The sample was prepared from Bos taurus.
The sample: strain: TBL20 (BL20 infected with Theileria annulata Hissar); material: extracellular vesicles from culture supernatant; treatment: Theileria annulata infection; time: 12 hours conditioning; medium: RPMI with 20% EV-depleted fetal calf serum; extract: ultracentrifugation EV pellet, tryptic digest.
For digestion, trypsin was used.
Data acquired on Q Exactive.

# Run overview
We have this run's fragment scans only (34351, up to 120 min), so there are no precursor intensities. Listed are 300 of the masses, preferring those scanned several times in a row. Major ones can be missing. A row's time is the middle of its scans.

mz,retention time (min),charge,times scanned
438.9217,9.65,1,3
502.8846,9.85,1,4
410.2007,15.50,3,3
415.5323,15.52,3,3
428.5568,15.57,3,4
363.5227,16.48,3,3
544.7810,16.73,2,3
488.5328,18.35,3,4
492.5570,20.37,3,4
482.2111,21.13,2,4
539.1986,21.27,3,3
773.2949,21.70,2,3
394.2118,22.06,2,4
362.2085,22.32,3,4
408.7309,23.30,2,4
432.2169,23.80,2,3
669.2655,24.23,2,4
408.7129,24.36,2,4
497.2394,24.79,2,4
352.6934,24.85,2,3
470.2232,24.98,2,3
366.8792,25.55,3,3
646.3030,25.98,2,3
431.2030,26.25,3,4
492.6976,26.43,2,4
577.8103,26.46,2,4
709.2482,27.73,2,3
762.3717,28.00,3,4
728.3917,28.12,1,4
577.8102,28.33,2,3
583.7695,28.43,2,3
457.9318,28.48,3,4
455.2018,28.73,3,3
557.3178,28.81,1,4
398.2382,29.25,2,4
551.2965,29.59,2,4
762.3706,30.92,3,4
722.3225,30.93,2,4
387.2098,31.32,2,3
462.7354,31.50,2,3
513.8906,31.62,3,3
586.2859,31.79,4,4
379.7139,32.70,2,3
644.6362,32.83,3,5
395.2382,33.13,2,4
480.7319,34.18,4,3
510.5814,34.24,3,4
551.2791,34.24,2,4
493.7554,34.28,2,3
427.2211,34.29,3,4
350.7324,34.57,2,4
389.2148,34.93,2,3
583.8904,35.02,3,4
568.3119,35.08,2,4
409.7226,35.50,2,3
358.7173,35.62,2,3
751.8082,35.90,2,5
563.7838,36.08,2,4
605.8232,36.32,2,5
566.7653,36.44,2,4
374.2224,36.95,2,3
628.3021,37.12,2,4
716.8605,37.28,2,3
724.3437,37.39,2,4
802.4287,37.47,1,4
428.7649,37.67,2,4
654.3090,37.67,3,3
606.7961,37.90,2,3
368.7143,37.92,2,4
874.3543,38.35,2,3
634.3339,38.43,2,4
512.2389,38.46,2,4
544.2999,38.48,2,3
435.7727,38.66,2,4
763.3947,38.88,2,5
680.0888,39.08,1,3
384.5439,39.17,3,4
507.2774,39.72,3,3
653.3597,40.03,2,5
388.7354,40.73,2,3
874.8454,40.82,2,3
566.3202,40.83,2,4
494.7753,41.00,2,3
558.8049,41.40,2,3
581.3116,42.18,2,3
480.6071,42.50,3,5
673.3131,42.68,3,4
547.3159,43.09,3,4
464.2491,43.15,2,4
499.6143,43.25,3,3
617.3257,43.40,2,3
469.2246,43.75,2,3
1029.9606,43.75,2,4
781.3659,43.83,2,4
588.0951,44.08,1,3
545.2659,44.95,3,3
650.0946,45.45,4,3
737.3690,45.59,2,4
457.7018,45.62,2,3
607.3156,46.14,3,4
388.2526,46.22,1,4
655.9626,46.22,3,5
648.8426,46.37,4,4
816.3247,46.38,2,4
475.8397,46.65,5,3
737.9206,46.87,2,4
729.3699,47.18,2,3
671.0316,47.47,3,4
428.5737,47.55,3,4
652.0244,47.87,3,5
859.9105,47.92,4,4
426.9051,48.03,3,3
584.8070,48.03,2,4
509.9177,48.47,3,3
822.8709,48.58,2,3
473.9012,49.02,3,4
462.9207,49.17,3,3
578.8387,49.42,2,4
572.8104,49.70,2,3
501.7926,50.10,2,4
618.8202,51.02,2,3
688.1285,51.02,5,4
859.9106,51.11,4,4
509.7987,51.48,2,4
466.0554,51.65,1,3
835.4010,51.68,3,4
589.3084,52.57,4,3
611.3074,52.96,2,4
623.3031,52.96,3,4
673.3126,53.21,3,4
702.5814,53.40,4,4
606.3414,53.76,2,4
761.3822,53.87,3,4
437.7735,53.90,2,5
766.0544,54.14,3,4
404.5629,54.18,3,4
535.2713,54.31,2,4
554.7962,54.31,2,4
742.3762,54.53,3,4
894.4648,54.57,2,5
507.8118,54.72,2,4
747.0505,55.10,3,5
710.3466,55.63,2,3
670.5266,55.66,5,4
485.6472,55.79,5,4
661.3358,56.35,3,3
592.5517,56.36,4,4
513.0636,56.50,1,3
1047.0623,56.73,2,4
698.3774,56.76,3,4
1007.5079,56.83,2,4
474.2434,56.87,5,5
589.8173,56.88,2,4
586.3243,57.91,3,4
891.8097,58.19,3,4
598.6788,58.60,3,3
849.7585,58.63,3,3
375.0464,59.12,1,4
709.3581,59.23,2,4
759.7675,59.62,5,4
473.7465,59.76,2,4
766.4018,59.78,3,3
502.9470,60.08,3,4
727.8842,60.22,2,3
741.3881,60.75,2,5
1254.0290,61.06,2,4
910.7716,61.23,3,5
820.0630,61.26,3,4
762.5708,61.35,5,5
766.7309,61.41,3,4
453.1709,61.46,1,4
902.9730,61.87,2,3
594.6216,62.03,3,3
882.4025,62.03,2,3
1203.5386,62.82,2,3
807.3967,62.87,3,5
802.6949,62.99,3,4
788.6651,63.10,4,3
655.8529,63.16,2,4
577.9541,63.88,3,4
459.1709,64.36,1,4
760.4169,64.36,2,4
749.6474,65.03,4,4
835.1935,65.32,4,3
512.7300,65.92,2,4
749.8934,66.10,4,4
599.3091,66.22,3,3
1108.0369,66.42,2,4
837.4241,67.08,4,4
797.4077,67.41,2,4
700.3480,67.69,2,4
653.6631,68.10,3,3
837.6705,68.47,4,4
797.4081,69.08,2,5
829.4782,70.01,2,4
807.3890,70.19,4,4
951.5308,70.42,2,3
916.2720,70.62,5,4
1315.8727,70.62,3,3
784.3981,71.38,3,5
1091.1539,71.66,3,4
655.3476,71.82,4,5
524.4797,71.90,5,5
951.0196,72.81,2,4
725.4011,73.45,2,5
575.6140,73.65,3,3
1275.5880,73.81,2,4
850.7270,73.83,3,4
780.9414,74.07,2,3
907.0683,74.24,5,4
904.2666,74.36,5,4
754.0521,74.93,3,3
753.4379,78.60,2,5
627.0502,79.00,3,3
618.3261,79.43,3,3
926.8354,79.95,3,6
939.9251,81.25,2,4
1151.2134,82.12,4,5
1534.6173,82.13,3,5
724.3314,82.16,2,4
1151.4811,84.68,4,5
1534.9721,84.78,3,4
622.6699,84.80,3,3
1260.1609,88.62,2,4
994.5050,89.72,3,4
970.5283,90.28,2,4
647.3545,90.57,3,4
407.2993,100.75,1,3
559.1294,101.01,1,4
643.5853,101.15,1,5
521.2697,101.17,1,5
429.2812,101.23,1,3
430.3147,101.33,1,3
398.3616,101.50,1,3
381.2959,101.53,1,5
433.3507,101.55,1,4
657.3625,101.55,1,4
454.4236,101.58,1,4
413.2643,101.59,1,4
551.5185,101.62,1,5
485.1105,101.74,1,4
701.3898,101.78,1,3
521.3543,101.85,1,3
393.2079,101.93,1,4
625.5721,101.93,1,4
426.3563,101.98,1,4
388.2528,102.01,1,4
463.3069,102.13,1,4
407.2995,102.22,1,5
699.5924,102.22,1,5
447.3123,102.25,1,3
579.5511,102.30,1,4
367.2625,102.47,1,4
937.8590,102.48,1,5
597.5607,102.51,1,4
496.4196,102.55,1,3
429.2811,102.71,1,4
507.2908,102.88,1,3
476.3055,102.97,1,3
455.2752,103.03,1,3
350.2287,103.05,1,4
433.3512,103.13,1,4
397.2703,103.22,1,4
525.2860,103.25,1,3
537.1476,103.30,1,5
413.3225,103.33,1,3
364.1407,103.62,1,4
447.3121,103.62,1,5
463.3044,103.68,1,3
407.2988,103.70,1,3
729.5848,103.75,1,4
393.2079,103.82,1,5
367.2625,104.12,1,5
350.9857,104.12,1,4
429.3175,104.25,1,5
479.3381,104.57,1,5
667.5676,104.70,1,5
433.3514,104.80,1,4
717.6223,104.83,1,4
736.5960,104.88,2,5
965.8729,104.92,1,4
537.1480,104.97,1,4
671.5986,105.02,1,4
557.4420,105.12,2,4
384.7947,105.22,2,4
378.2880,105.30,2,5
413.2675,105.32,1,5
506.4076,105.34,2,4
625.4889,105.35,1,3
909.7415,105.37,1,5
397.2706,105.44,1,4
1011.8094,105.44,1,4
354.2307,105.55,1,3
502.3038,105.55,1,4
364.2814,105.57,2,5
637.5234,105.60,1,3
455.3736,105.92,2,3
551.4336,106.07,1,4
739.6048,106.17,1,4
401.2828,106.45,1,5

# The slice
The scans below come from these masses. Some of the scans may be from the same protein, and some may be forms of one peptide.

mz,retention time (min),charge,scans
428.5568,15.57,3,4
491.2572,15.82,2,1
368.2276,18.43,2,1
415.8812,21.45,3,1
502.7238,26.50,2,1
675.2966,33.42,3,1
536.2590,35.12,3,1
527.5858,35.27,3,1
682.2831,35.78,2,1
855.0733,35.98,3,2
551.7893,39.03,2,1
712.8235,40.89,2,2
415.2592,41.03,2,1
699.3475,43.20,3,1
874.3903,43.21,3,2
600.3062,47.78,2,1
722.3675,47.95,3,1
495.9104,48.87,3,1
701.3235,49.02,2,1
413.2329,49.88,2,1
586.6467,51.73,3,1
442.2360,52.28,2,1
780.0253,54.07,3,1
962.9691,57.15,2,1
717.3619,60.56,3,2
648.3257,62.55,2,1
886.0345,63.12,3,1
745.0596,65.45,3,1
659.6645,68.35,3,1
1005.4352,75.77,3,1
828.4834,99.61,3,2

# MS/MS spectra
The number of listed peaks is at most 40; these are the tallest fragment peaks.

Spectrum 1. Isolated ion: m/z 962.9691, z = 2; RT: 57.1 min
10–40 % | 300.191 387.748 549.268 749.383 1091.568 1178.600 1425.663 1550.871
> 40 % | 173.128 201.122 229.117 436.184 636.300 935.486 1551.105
Interpretation: SLVEASC[Carbamidomethyl]SGVSVLSLC[Carbamidomethyl]EK, 0.99
Matched peaks: a2 = 173.128 | b2 = 201.122 | int VE = 229.117 | b3 = 300.191 | y3 = 436.184 | y4 = 549.268 | y5 = 636.300 | y6 = 749.383 | y8 = 935.486 | y10 = 1091.568 | y11 = 1178.600 | y13 = 1425.663

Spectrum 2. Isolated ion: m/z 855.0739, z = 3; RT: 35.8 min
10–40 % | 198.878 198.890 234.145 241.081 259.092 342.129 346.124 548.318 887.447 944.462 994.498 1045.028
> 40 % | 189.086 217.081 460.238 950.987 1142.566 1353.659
Interpretation: SEEETSPLVTHPNPTGPAASTPESK, 0.90
Matched peaks: a2 = 189.086 | b2 = 217.081 | y2 = 234.145 | int EE-18 = 241.081 | int EE = 259.092 | b3 = 346.124 | y4 = 460.238 | int PLVTH = 548.318 | y9 = 887.447 | y10 = 944.462 | y19^2 = 950.987 | y20^2 = 994.498 | y21^2 = 1045.028 | y12 = 1142.566 | y14 = 1353.659

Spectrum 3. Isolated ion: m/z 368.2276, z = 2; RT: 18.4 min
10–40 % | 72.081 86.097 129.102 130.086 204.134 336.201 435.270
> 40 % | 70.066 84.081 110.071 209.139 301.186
Interpretation: HVVVPGK, 0.90
Matched peaks: imm(P) = 70.066 | imm(V) = 72.081 | imm(K-17) = 84.081 | imm(H) = 110.071 | y1-18 = 129.102 | y1-17 = 130.086 | y2 = 204.134 | a2 = 209.139 | y3 = 301.186 | b3 = 336.201 | b4 = 435.270

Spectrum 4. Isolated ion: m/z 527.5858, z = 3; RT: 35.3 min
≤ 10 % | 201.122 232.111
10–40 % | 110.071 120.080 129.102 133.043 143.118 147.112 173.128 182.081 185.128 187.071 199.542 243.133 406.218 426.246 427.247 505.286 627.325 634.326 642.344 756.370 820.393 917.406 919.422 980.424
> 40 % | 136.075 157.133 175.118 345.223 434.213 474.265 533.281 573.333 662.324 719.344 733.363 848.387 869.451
Interpretation: RNYVEGEC[Carbamidomethyl]VEGLR, 0.99
Matched peaks: imm(C(cam)) = 133.043 | imm(Y) = 136.075 | y1 = 175.118 | int EG = 187.071 | y3 = 345.223 | a3 = 406.218 | b3 = 434.213 | y4 = 474.265 | a4 = 505.286 | b4 = 533.281 | y5 = 573.333 | a5 = 634.326 | b5 = 662.324 | b6 = 719.344 | y6 = 733.363 | a7 = 820.393 | b7 = 848.387 | y8 = 919.422

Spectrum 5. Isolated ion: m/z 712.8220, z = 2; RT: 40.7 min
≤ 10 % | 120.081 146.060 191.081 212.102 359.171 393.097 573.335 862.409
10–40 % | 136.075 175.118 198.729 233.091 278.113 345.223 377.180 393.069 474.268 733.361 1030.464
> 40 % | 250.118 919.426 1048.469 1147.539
Against scan 4, the neutral mass is about 156.11 Da lighter. The peaks in common include scan 4's y1, y3, y4, y5, y6 and y8. Shifted by that mass: that scan's b3 to 278.113 (b2 here), b4 to 377.180 (b3 here).
Interpretation: NYVEGEC[Carbamidomethyl]VEGLR, 0.99
Matched peaks: imm(Y) = 136.075 | y1 = 175.118 | a2 = 250.118 | b2 = 278.113 | y3 = 345.223 | b3-18 = 359.171 | b3 = 377.180 | y4 = 474.268 | y5 = 573.335 | y6 = 733.361 | y7 = 862.409 | y8 = 919.426 | y9-18 = 1030.464 | y9 = 1048.469 | y10 = 1147.539

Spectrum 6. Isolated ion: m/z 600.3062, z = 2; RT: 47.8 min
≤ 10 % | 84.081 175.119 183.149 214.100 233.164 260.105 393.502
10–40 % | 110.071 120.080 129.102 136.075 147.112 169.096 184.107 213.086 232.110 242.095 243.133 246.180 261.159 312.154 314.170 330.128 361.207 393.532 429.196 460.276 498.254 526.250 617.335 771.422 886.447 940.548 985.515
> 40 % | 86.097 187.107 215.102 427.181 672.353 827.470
Interpretation: VDVDVPDVDVK, 0.90
Matched peaks: imm(K-17) = 84.081 | y1-18 = 129.102 | y1 = 147.112 | a2 = 187.107 | int PD = 213.086 | b2 = 215.102 | y2 = 246.180 | int DVP = 312.154 | b3 = 314.170 | int DVD = 330.128 | y3 = 361.207 | int DVPD = 427.181 | b4 = 429.196 | y4 = 460.276 | int PDVDV = 526.250 | y6 = 672.353 | y7 = 771.422 | y8 = 886.447 | y9 = 985.515

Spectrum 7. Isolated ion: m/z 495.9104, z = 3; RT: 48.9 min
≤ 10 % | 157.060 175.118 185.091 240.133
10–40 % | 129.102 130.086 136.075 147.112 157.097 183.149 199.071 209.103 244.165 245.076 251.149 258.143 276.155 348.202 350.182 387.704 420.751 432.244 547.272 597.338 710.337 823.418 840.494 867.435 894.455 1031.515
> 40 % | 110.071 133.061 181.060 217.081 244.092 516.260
Interpretation: DEPLHALYDGVEK, 0.99
Matched peaks: imm(H) = 110.071 | y1-18 = 129.102 | y1-17 = 130.086 | imm(Y) = 136.075 | y1 = 147.112 | int GV = 157.097 | int HA = 209.103 | a2 = 217.081 | b2 = 245.076 | int LH = 251.149 | y2-18 = 258.143 | y2 = 276.155 | int PLH = 348.202 | y4 = 432.244 | y9^2 = 516.260 | y5 = 547.272 | y6 = 710.337 | y7 = 823.418 | y8 = 894.455 | y9 = 1031.515

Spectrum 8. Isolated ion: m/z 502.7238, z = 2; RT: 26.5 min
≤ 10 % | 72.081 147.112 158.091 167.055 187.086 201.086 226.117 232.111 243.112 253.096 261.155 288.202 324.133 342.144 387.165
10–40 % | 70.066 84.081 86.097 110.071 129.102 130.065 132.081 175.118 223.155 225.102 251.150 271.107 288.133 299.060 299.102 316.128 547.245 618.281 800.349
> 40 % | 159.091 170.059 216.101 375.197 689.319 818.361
Interpretation: WEAAGDAER, 0.99
Matched peaks: y1-17 = 158.091 | imm(W) = 159.091 | y1 = 175.118 | int EA = 201.086 | a2 = 288.133 | b2 = 316.128 | y3 = 375.197 | b3 = 387.165 | y5 = 547.245 | y6 = 618.281 | y7 = 689.319 | y8-18 = 800.349 | y8 = 818.361

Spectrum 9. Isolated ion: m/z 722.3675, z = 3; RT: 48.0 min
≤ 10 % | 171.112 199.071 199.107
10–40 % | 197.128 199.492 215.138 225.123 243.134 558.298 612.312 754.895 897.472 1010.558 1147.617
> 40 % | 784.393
Interpretation: ELESPTPTYHLIPEASQPR, 0.90
Matched peaks: int PT-28 = 171.112 | int PT = 199.107 | a2 = 215.138 | b2-18 = 225.123 | b2 = 243.134 | y5 = 558.298 | int PTYHL = 612.312 | y13^2 = 754.895 | y7 = 784.393 | y8 = 897.472 | y9 = 1010.558 | y10 = 1147.617

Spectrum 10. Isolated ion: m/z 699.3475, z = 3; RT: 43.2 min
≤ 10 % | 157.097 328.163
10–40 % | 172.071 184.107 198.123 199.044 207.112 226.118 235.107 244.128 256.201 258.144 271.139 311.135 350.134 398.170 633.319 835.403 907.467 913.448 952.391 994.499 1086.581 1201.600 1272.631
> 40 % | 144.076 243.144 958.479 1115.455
Interpretation: [Carbamidomethyl]-NVGVSFYADKPEVTQEQK, 0.85; other, 0.15
Matched peaks: a1 = 144.076 | int VG = 157.097 | b1 = 172.071 | int SF-28 = 207.112 | int SF = 235.107 | a2 = 243.144 | int DK = 244.128 | y2-17 = 258.144 | b2 = 271.139 | b3-17 = 311.135 | b3 = 328.163 | int YAD = 350.134 | int SFY = 398.170 | y5 = 633.319 | y14^2 = 835.403 | y16^2 = 913.448 | y8 = 958.479 | y9 = 1086.581 | y10 = 1201.600 | y11 = 1272.631

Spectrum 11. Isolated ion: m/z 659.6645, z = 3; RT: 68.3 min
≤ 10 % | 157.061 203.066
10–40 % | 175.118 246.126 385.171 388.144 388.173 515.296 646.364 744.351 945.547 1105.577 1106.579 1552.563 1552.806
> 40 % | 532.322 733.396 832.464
Interpretation: SDLSQNVQC[Carbamidomethyl]IVSNPLFR, 0.99
Matched peaks: y1 = 175.118 | b2 = 203.066 | b4-18 = 385.171 | y4-17 = 515.296 | y4 = 532.322 | y5 = 646.364 | y6 = 733.396 | b7 = 744.351 | y7 = 832.464 | y8 = 945.547 | y9 = 1105.577 | y9 isotope = 1106.579

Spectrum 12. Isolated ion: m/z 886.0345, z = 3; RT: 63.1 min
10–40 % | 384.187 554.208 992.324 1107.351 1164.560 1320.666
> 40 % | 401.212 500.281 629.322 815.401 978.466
Interpretation: WAQPPDEDC[Carbamidomethyl]YDDSVYWEVPER, 0.90
Matched peaks: y3-17 = 384.187 | y3 = 401.212 | y4 = 500.281 | int PPDED = 554.208 | y5 = 629.322 | y6 = 815.401 | y7 = 978.466 | y9 = 1164.560

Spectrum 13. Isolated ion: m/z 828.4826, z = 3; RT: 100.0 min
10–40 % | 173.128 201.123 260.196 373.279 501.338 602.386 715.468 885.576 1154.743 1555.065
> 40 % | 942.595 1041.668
Interpretation: TVSQAAALGSSIATALVGGLITGAILK, 0.90
Matched peaks: a2 = 173.128 | b2 = 201.123 | y2 = 260.196 | y3 = 373.279 | y5 = 501.338 | y6 = 602.386 | y7 = 715.468 | y9 = 885.576 | y10 = 942.595 | y11 = 1041.668 | y12 = 1154.743

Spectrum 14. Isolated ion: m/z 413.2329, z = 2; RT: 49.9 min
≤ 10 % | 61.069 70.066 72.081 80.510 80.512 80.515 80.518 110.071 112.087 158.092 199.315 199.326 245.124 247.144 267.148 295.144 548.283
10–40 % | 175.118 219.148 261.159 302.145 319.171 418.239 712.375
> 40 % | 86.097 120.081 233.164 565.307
Interpretation: LFFVGSR, 0.99
Matched peaks: imm(V) = 72.081 | imm(L/I) = 86.097 | imm(R-17) = 112.087 | imm(F) = 120.081 | y1-17 = 158.092 | y1 = 175.118 | int FV-28 = 219.148 | a2 = 233.164 | y2-17 = 245.124 | int FV = 247.144 | b2 = 261.159 | int FF-28 = 267.148 | int FF = 295.144 | y3-17 = 302.145 | y3 = 319.171 | y4 = 418.239 | y5-17 = 548.283 | y5 = 565.307 | y6 = 712.375

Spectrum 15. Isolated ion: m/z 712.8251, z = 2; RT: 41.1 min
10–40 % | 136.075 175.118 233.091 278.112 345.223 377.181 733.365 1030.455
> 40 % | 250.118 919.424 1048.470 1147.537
Same precursor as scan 5 and at about the same time. Shared peaks include scan 5's b2, b3, y1, y3, y6, y8, y9 and y10.
Interpretation: NYVEGEC[Carbamidomethyl]VEGLR, 0.99
Matched peaks: imm(Y) = 136.075 | y1 = 175.118 | a2 = 250.118 | b2 = 278.112 | y3 = 345.223 | b3 = 377.181 | y6 = 733.365 | y8 = 919.424 | y9-18 = 1030.455 | y9 = 1048.470 | y10 = 1147.537

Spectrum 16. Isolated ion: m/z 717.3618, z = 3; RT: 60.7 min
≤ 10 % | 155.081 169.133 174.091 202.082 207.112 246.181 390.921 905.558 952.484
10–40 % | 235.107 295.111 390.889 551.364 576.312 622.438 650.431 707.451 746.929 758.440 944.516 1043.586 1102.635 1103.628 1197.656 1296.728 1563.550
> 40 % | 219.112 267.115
Interpretation: not identified

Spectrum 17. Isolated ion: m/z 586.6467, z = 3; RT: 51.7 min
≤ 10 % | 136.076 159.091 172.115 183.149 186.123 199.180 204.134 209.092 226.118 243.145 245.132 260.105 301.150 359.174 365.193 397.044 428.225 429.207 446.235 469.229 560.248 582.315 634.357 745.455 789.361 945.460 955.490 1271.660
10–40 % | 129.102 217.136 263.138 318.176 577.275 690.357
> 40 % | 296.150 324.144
Interpretation: MLNKPIEEIIMQNGK, 0.99
Matched peaks: y1-18 = 129.102 | y2-18 = 186.123 | y2 = 204.134 | a2 = 217.136 | b2 = 245.132 | y3-17 = 301.150 | y3 = 318.176 | b3 = 359.174 | y4-18 = 428.225 | y4-17 = 429.207 | y4 = 446.235 | int PIEE = 469.229 | y5-17 = 560.248 | y5 = 577.275 | int PIEEI = 582.315 | y6 = 690.357 | b8 = 955.490 | y11 = 1271.660

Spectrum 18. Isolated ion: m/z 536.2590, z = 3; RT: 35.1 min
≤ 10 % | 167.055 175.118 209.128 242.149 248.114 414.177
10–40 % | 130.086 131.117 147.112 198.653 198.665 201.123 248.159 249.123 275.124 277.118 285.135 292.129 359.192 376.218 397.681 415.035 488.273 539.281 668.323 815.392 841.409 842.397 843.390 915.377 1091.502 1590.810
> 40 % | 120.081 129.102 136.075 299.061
Interpretation: LQHHFEFEYQTK, 0.99
Matched peaks: imm(F) = 120.081 | y1-18 = 129.102 | y1-17 = 130.086 | imm(Y) = 136.075 | y1 = 147.112 | b2 = 242.149 | y2 = 248.159 | int FE-28 = 249.123 | int HH = 275.124 | int FE = 277.118 | int HF = 285.135 | int YQ = 292.129 | y3-17 = 359.192 | y3 = 376.218 | int HFE = 414.177 | y4 = 539.281 | y5 = 668.323 | y6 = 815.392 | y8 = 1091.502

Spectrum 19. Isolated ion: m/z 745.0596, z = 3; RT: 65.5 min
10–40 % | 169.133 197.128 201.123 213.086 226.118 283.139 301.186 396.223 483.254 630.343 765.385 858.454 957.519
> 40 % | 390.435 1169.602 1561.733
Interpretation: GPQISGPQISVPDVDLSLEGPK, 0.90
Matched peaks: int VP-28 = 169.133 | int VP = 197.128 | int IS = 201.123 | int PD = 213.086 | int PQ = 226.118 | b3 = 283.139 | y3 = 301.186 | b4 = 396.223 | b5 = 483.254 | y6 = 630.343 | b8 = 765.385 | y8 = 858.454 | y9 = 957.519 | y11 = 1169.602

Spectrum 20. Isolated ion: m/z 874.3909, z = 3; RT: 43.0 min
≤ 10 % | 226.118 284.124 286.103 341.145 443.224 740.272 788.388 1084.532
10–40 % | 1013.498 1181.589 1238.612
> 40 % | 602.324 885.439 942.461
Interpretation: SSETN[Deamidated]GYLDSAQEGPAAGPGEPGTTAR, 0.90
Matched peaks: int GPA = 226.118 | int EGP = 284.124 | b3-18 = 286.103 | int GPGE = 341.145 | y9^2 = 443.224 | y6 = 602.324 | b7 = 740.272 | y8 = 788.388 | y9 = 885.439 | y10 = 942.461 | y11 = 1013.498 | y12 = 1084.532 | y13 = 1181.589 | y14 = 1238.612

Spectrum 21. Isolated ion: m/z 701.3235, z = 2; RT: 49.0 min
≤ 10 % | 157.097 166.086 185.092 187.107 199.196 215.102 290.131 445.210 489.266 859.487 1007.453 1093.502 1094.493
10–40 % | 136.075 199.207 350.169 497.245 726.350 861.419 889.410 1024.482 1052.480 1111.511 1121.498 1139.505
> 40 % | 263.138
Interpretation: VYSC[Carbamidomethyl]M[Oxidation]NNKLEK, 0.60; other, 0.40
Matched peaks: imm(Y) = 136.075 | b2 = 263.138 | b3 = 350.169 | y8 = 1052.480 | y9-18 = 1121.498 | y9 = 1139.505

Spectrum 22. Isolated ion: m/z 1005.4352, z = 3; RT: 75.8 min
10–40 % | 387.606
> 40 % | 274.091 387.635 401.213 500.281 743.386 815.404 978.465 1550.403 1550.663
Interpretation: IPFWAQPPDEDC[Carbamidomethyl]YDDSVYWEVPER selected as M+1, 0.60; other, 0.40
Matched peaks: y3 = 401.213 | y4 = 500.281 | b6 = 743.386 | y6 = 815.404 | y7 = 978.465

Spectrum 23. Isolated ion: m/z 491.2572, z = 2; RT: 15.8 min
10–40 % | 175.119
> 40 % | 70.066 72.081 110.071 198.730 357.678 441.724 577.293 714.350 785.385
Interpretation: VPAHSESVR, 0.99
Matched peaks: imm(P) = 70.066 | imm(V) = 72.081 | imm(H) = 110.071 | y1 = 175.119 | y6^2 = 357.678 | y8^2 = 441.724 | y5 = 577.293 | y6 = 714.350 | y7 = 785.385

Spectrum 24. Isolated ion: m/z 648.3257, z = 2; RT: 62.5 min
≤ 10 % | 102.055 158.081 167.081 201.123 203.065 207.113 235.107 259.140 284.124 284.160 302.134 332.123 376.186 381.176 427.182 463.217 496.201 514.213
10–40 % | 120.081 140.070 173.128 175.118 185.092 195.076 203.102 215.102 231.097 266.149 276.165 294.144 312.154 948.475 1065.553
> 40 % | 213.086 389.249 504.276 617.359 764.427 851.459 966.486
Interpretation: ETVDSFLDLTR, 0.99
Matched peaks: a1 = 102.055 | imm(F) = 120.081 | int TV-28 = 173.128 | y1 = 175.118 | int TV = 201.123 | int DS = 203.065 | a2 = 203.102 | int SF-28 = 207.113 | b2-18 = 213.086 | int VD = 215.102 | b2 = 231.097 | int SF = 235.107 | y2-17 = 259.140 | y2 = 276.165 | int VDS-18 = 284.124 | int VDS = 302.134 | b3-18 = 312.154 | int FLD = 376.186 | y3 = 389.249 | b4-18 = 427.182 | int DSFL = 463.217 | y4 = 504.276 | b5-18 = 514.213 | y5 = 617.359 | y6 = 764.427 | y7 = 851.459 | y8-18 = 948.475 | y8 = 966.486 | y9 = 1065.553

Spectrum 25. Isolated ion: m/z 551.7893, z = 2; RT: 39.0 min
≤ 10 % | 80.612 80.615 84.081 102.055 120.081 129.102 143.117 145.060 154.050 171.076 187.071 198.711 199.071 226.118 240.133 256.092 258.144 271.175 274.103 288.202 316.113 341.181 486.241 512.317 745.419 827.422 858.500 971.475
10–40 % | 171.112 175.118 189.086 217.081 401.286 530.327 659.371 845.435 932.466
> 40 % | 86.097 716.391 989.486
Interpretation: LGSEGEELIR, 0.99
Matched peaks: imm(L/I) = 86.097 | imm(E) = 102.055 | a2 = 143.117 | int GS = 145.060 | b2 = 171.112 | y1 = 175.118 | int EG = 187.071 | int SE-28 = 189.086 | int SE-18 = 199.071 | int SE = 217.081 | b3-18 = 240.133 | int GSE-18 = 256.092 | b3 = 258.144 | y2-17 = 271.175 | int GSE = 274.103 | y2 = 288.202 | int EGE = 316.113 | y3 = 401.286 | y9-18^2 = 486.241 | y4-18 = 512.317 | y4 = 530.327 | y5 = 659.371 | y6 = 716.391 | y7-18 = 827.422 | y7 = 845.435 | y8 = 932.466 | y9-18 = 971.475 | y9 = 989.486

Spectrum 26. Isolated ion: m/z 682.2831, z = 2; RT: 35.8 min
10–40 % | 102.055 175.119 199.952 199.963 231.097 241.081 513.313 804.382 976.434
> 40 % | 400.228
Interpretation: EEEGDC[Carbamidomethyl]MLPQR, 0.99
Matched peaks: a1 = 102.055 | y1 = 175.119 | a2 = 231.097 | b2-18 = 241.081 | y3 = 400.228 | y4 = 513.313 | y6 = 804.382 | y8 = 976.434

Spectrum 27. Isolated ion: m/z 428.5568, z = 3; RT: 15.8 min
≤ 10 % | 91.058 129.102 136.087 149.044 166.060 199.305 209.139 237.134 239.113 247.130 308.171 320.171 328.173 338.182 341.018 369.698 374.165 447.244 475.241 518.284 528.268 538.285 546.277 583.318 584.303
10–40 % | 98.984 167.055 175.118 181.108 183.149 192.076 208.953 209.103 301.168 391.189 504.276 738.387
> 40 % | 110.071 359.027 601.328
Interpretation: AHVTHHPISER, 0.99
Matched peaks: imm(H) = 110.071 | y1 = 175.118 | a2 = 181.108 | b2 = 209.103 | int HV-28 = 209.139 | int HV = 237.134 | int TH = 239.113 | y5^2 = 301.168 | b3 = 308.171 | int HVT-18 = 320.171 | int HVT = 338.182 | y6^2 = 369.698 | y3-17 = 374.165 | y3 = 391.189 | int HVTH = 475.241 | y4 = 504.276 | a5 = 518.284 | b5-18 = 528.268 | y9^2 = 538.285 | b5 = 546.277 | y5-18 = 583.318 | y5-17 = 584.303 | y5 = 601.328 | y6 = 738.387

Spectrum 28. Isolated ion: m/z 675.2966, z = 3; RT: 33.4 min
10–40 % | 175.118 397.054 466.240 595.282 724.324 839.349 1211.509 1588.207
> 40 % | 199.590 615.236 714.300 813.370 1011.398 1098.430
Interpretation: SSHSSEVVLSGDDEEYQR, 0.99
Matched peaks: y1 = 175.118 | y3 = 466.240 | y4 = 595.282 | b6 = 615.236 | b7 = 714.300 | y5 = 724.324 | b8 = 813.370 | y6 = 839.349 | y8 = 1011.398 | y9 = 1098.430 | y10 = 1211.509

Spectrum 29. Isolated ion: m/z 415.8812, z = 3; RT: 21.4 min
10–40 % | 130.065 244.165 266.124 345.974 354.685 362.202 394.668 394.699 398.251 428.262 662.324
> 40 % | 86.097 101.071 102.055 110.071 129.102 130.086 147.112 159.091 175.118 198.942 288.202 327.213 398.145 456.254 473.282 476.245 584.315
Interpretation: RVAEQWNSQK, 0.99
Matched peaks: imm(Q) = 101.071 | imm(E) = 102.055 | y1-18 = 129.102 | y1-17 = 130.086 | y1 = 147.112 | imm(W) = 159.091 | b3 = 327.213 | y3 = 362.202 | a4 = 428.262 | b4 = 456.254 | y4 = 476.245 | b5 = 584.315 | y5 = 662.324

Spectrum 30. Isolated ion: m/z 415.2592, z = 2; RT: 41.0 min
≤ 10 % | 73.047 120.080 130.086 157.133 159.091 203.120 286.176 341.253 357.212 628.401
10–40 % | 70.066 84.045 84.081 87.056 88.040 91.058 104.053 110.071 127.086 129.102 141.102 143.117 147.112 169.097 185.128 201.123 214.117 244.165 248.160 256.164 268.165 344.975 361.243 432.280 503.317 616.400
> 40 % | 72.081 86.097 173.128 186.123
Interpretation: NVLAAITK, 0.99
Matched peaks: imm(V) = 72.081 | imm(K-17) = 84.081 | imm(L/I) = 86.097 | a1 = 87.056 | y1-18 = 129.102 | y1-17 = 130.086 | y1 = 147.112 | int LA-28 = 157.133 | int LA = 185.128 | a2 = 186.123 | b2 = 214.117 | y2 = 248.160 | int LAA = 256.164 | int AIT-18 = 268.165 | int AIT = 286.176 | int AAIT = 357.212 | y3 = 361.243 | y4 = 432.280 | y5 = 503.317 | y6 = 616.400

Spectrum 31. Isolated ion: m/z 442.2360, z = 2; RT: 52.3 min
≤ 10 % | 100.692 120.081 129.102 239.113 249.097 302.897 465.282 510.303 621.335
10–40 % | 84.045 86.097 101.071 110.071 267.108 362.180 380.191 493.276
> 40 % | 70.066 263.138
Interpretation: HELLQPF, 0.95
Matched peaks: imm(P) = 70.066 | imm(E-18) = 84.045 | imm(L/I) = 86.097 | imm(Q) = 101.071 | imm(H) = 110.071 | imm(F) = 120.081 | a2 = 239.113 | b2-18 = 249.097 | y2 = 263.138 | b2 = 267.108 | b3-18 = 362.180 | b3 = 380.191 | a4 = 465.282 | b4 = 493.276 | b5 = 621.335

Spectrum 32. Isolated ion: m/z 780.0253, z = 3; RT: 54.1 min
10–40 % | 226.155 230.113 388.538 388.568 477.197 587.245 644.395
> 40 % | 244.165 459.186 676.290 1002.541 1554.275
Interpretation: [Gln->pyro-Glu]-QTYTQAASGDSDQGSDVSLTVPK, 0.60; other, 0.40
Matched peaks: y2-18 = 226.155 | int TQ = 230.113 | y2 = 244.165 | b4-18 = 459.186 | b4 = 477.197 | b5-18 = 587.245 | y6 = 644.395 | b6 = 676.290 | y10 = 1002.541

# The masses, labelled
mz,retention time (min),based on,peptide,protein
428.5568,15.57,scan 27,AHVTHHPISER,HD1
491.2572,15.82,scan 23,VPAHSESVR,VASP
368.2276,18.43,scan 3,HVVVPGK,STAMBP
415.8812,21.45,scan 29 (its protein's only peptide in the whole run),RVAEQWNSQK,DR-beta chain MHC class II (Q30273) (rests on one peptide)
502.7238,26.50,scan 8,WEAAGDAER,HD1
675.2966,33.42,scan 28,SSHSSEVVLSGDDEEYQR,AHNAK
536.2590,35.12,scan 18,LQHHFEFEYQTK,ASNS
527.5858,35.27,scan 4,RNYVEGEC[Carbamidomethyl]VEGLR,HD1
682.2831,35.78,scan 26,EEEGDC[Carbamidomethyl]MLPQR,SLC7A6
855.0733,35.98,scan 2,SEEETSPLVTHPNPTGPAASTPESK,SLC1A4
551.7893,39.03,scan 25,LGSEGEELIR,SLC1A4
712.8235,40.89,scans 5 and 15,NYVEGEC[Carbamidomethyl]VEGLR,HD1
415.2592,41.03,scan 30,NVLAAITK,SLC7A6
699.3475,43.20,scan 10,[Carbamidomethyl]-NVGVSFYADKPEVTQEQK,ORM1
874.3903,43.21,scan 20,SSETN[Deamidated]GYLDSAQEGPAAGPGEPGTTAR,SLC1A4
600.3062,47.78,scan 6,VDVDVPDVDVK,AHNAK
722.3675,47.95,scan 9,ELESPTPTYHLIPEASQPR,SLC7A6
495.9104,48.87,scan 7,DEPLHALYDGVEK,ASNS
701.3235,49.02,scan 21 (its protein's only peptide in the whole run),VYSC[Carbamidomethyl]M[Oxidation]NNKLEK (uncertain),"RIF1, if the peptide is right (rests on one peptide)"
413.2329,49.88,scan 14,LFFVGSR,SLC7A6
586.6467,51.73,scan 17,MLNKPIEEIIMQNGK,GDI2
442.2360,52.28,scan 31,HELLQPF,PA2G4
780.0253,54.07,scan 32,[Gln->pyro-Glu]-QTYTQAASGDSDQGSDVSLTVPK (uncertain),"HD1, if the peptide is right"
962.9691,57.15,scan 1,SLVEASC[Carbamidomethyl]SGVSVLSLC[Carbamidomethyl]EK,PA2G4
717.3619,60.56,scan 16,not assigned,-
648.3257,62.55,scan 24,ETVDSFLDLTR,SLC1A4
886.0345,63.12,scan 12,WAQPPDEDC[Carbamidomethyl]YDDSVYWEVPER,RHAG
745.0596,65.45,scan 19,GPQISGPQISVPDVDLSLEGPK,AHNAK
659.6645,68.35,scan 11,SDLSQNVQC[Carbamidomethyl]IVSNPLFR,CD58
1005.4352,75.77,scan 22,IPFWAQPPDEDC[Carbamidomethyl]YDDSVYWEVPER selected as M+1 (uncertain),"RHAG, if the peptide is right"
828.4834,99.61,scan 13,TVSQAAALGSSIATALVGGLITGAILK,RHAG

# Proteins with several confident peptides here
- Scans 1 and 31: 2 peptides of Proliferation-associated protein 2G4 (PA2G4, Q3ZBH5). These scans cover residues 34-51 and 299-305 of its 394 residues.
- Scans 2, 20, 24 and 25: 4 peptides of Neutral amino acid transporter A (SLC1A4, A2VDL4). These scans cover residues 4-30, 166-176, 240-249 and 502-526 of its 530 residues.
- Scans 4, 5, 8, 15 and 27: 4 peptides of MHC class 1 (HD1, Q30289). These scans cover residues 171-179, 181-193 and 211-221 of its 361 residues. Scan 32 may belong here too.
- Scans 6, 19 and 28: 3 peptides of AHNAK nucleoprotein (AHNAK, A0A3Q1NE82). These scans cover residues 107-124, 1238-1248 and 5191-5212 of its 5640 residues.
- Scans 7 and 18: 2 peptides of Asparagine synthetase [glutamine-hydrolyzing] (ASNS, Q1LZA3). These scans cover residues 84-95 and 209-221 of its 561 residues.
- Scans 9, 14, 26 and 30: 4 peptides of Y+L amino acid transporter 2 (SLC7A6, F1MDA3). These scans cover residues 5-34, 342-348 and 482-489 of its 515 residues.
- Scans 12 and 13: 2 peptides of Ammonium transporter Rh type A (RHAG, Q9GKN7). These scans cover residues 361-387 and 391-411 of its 426 residues. Scan 22 may belong here too.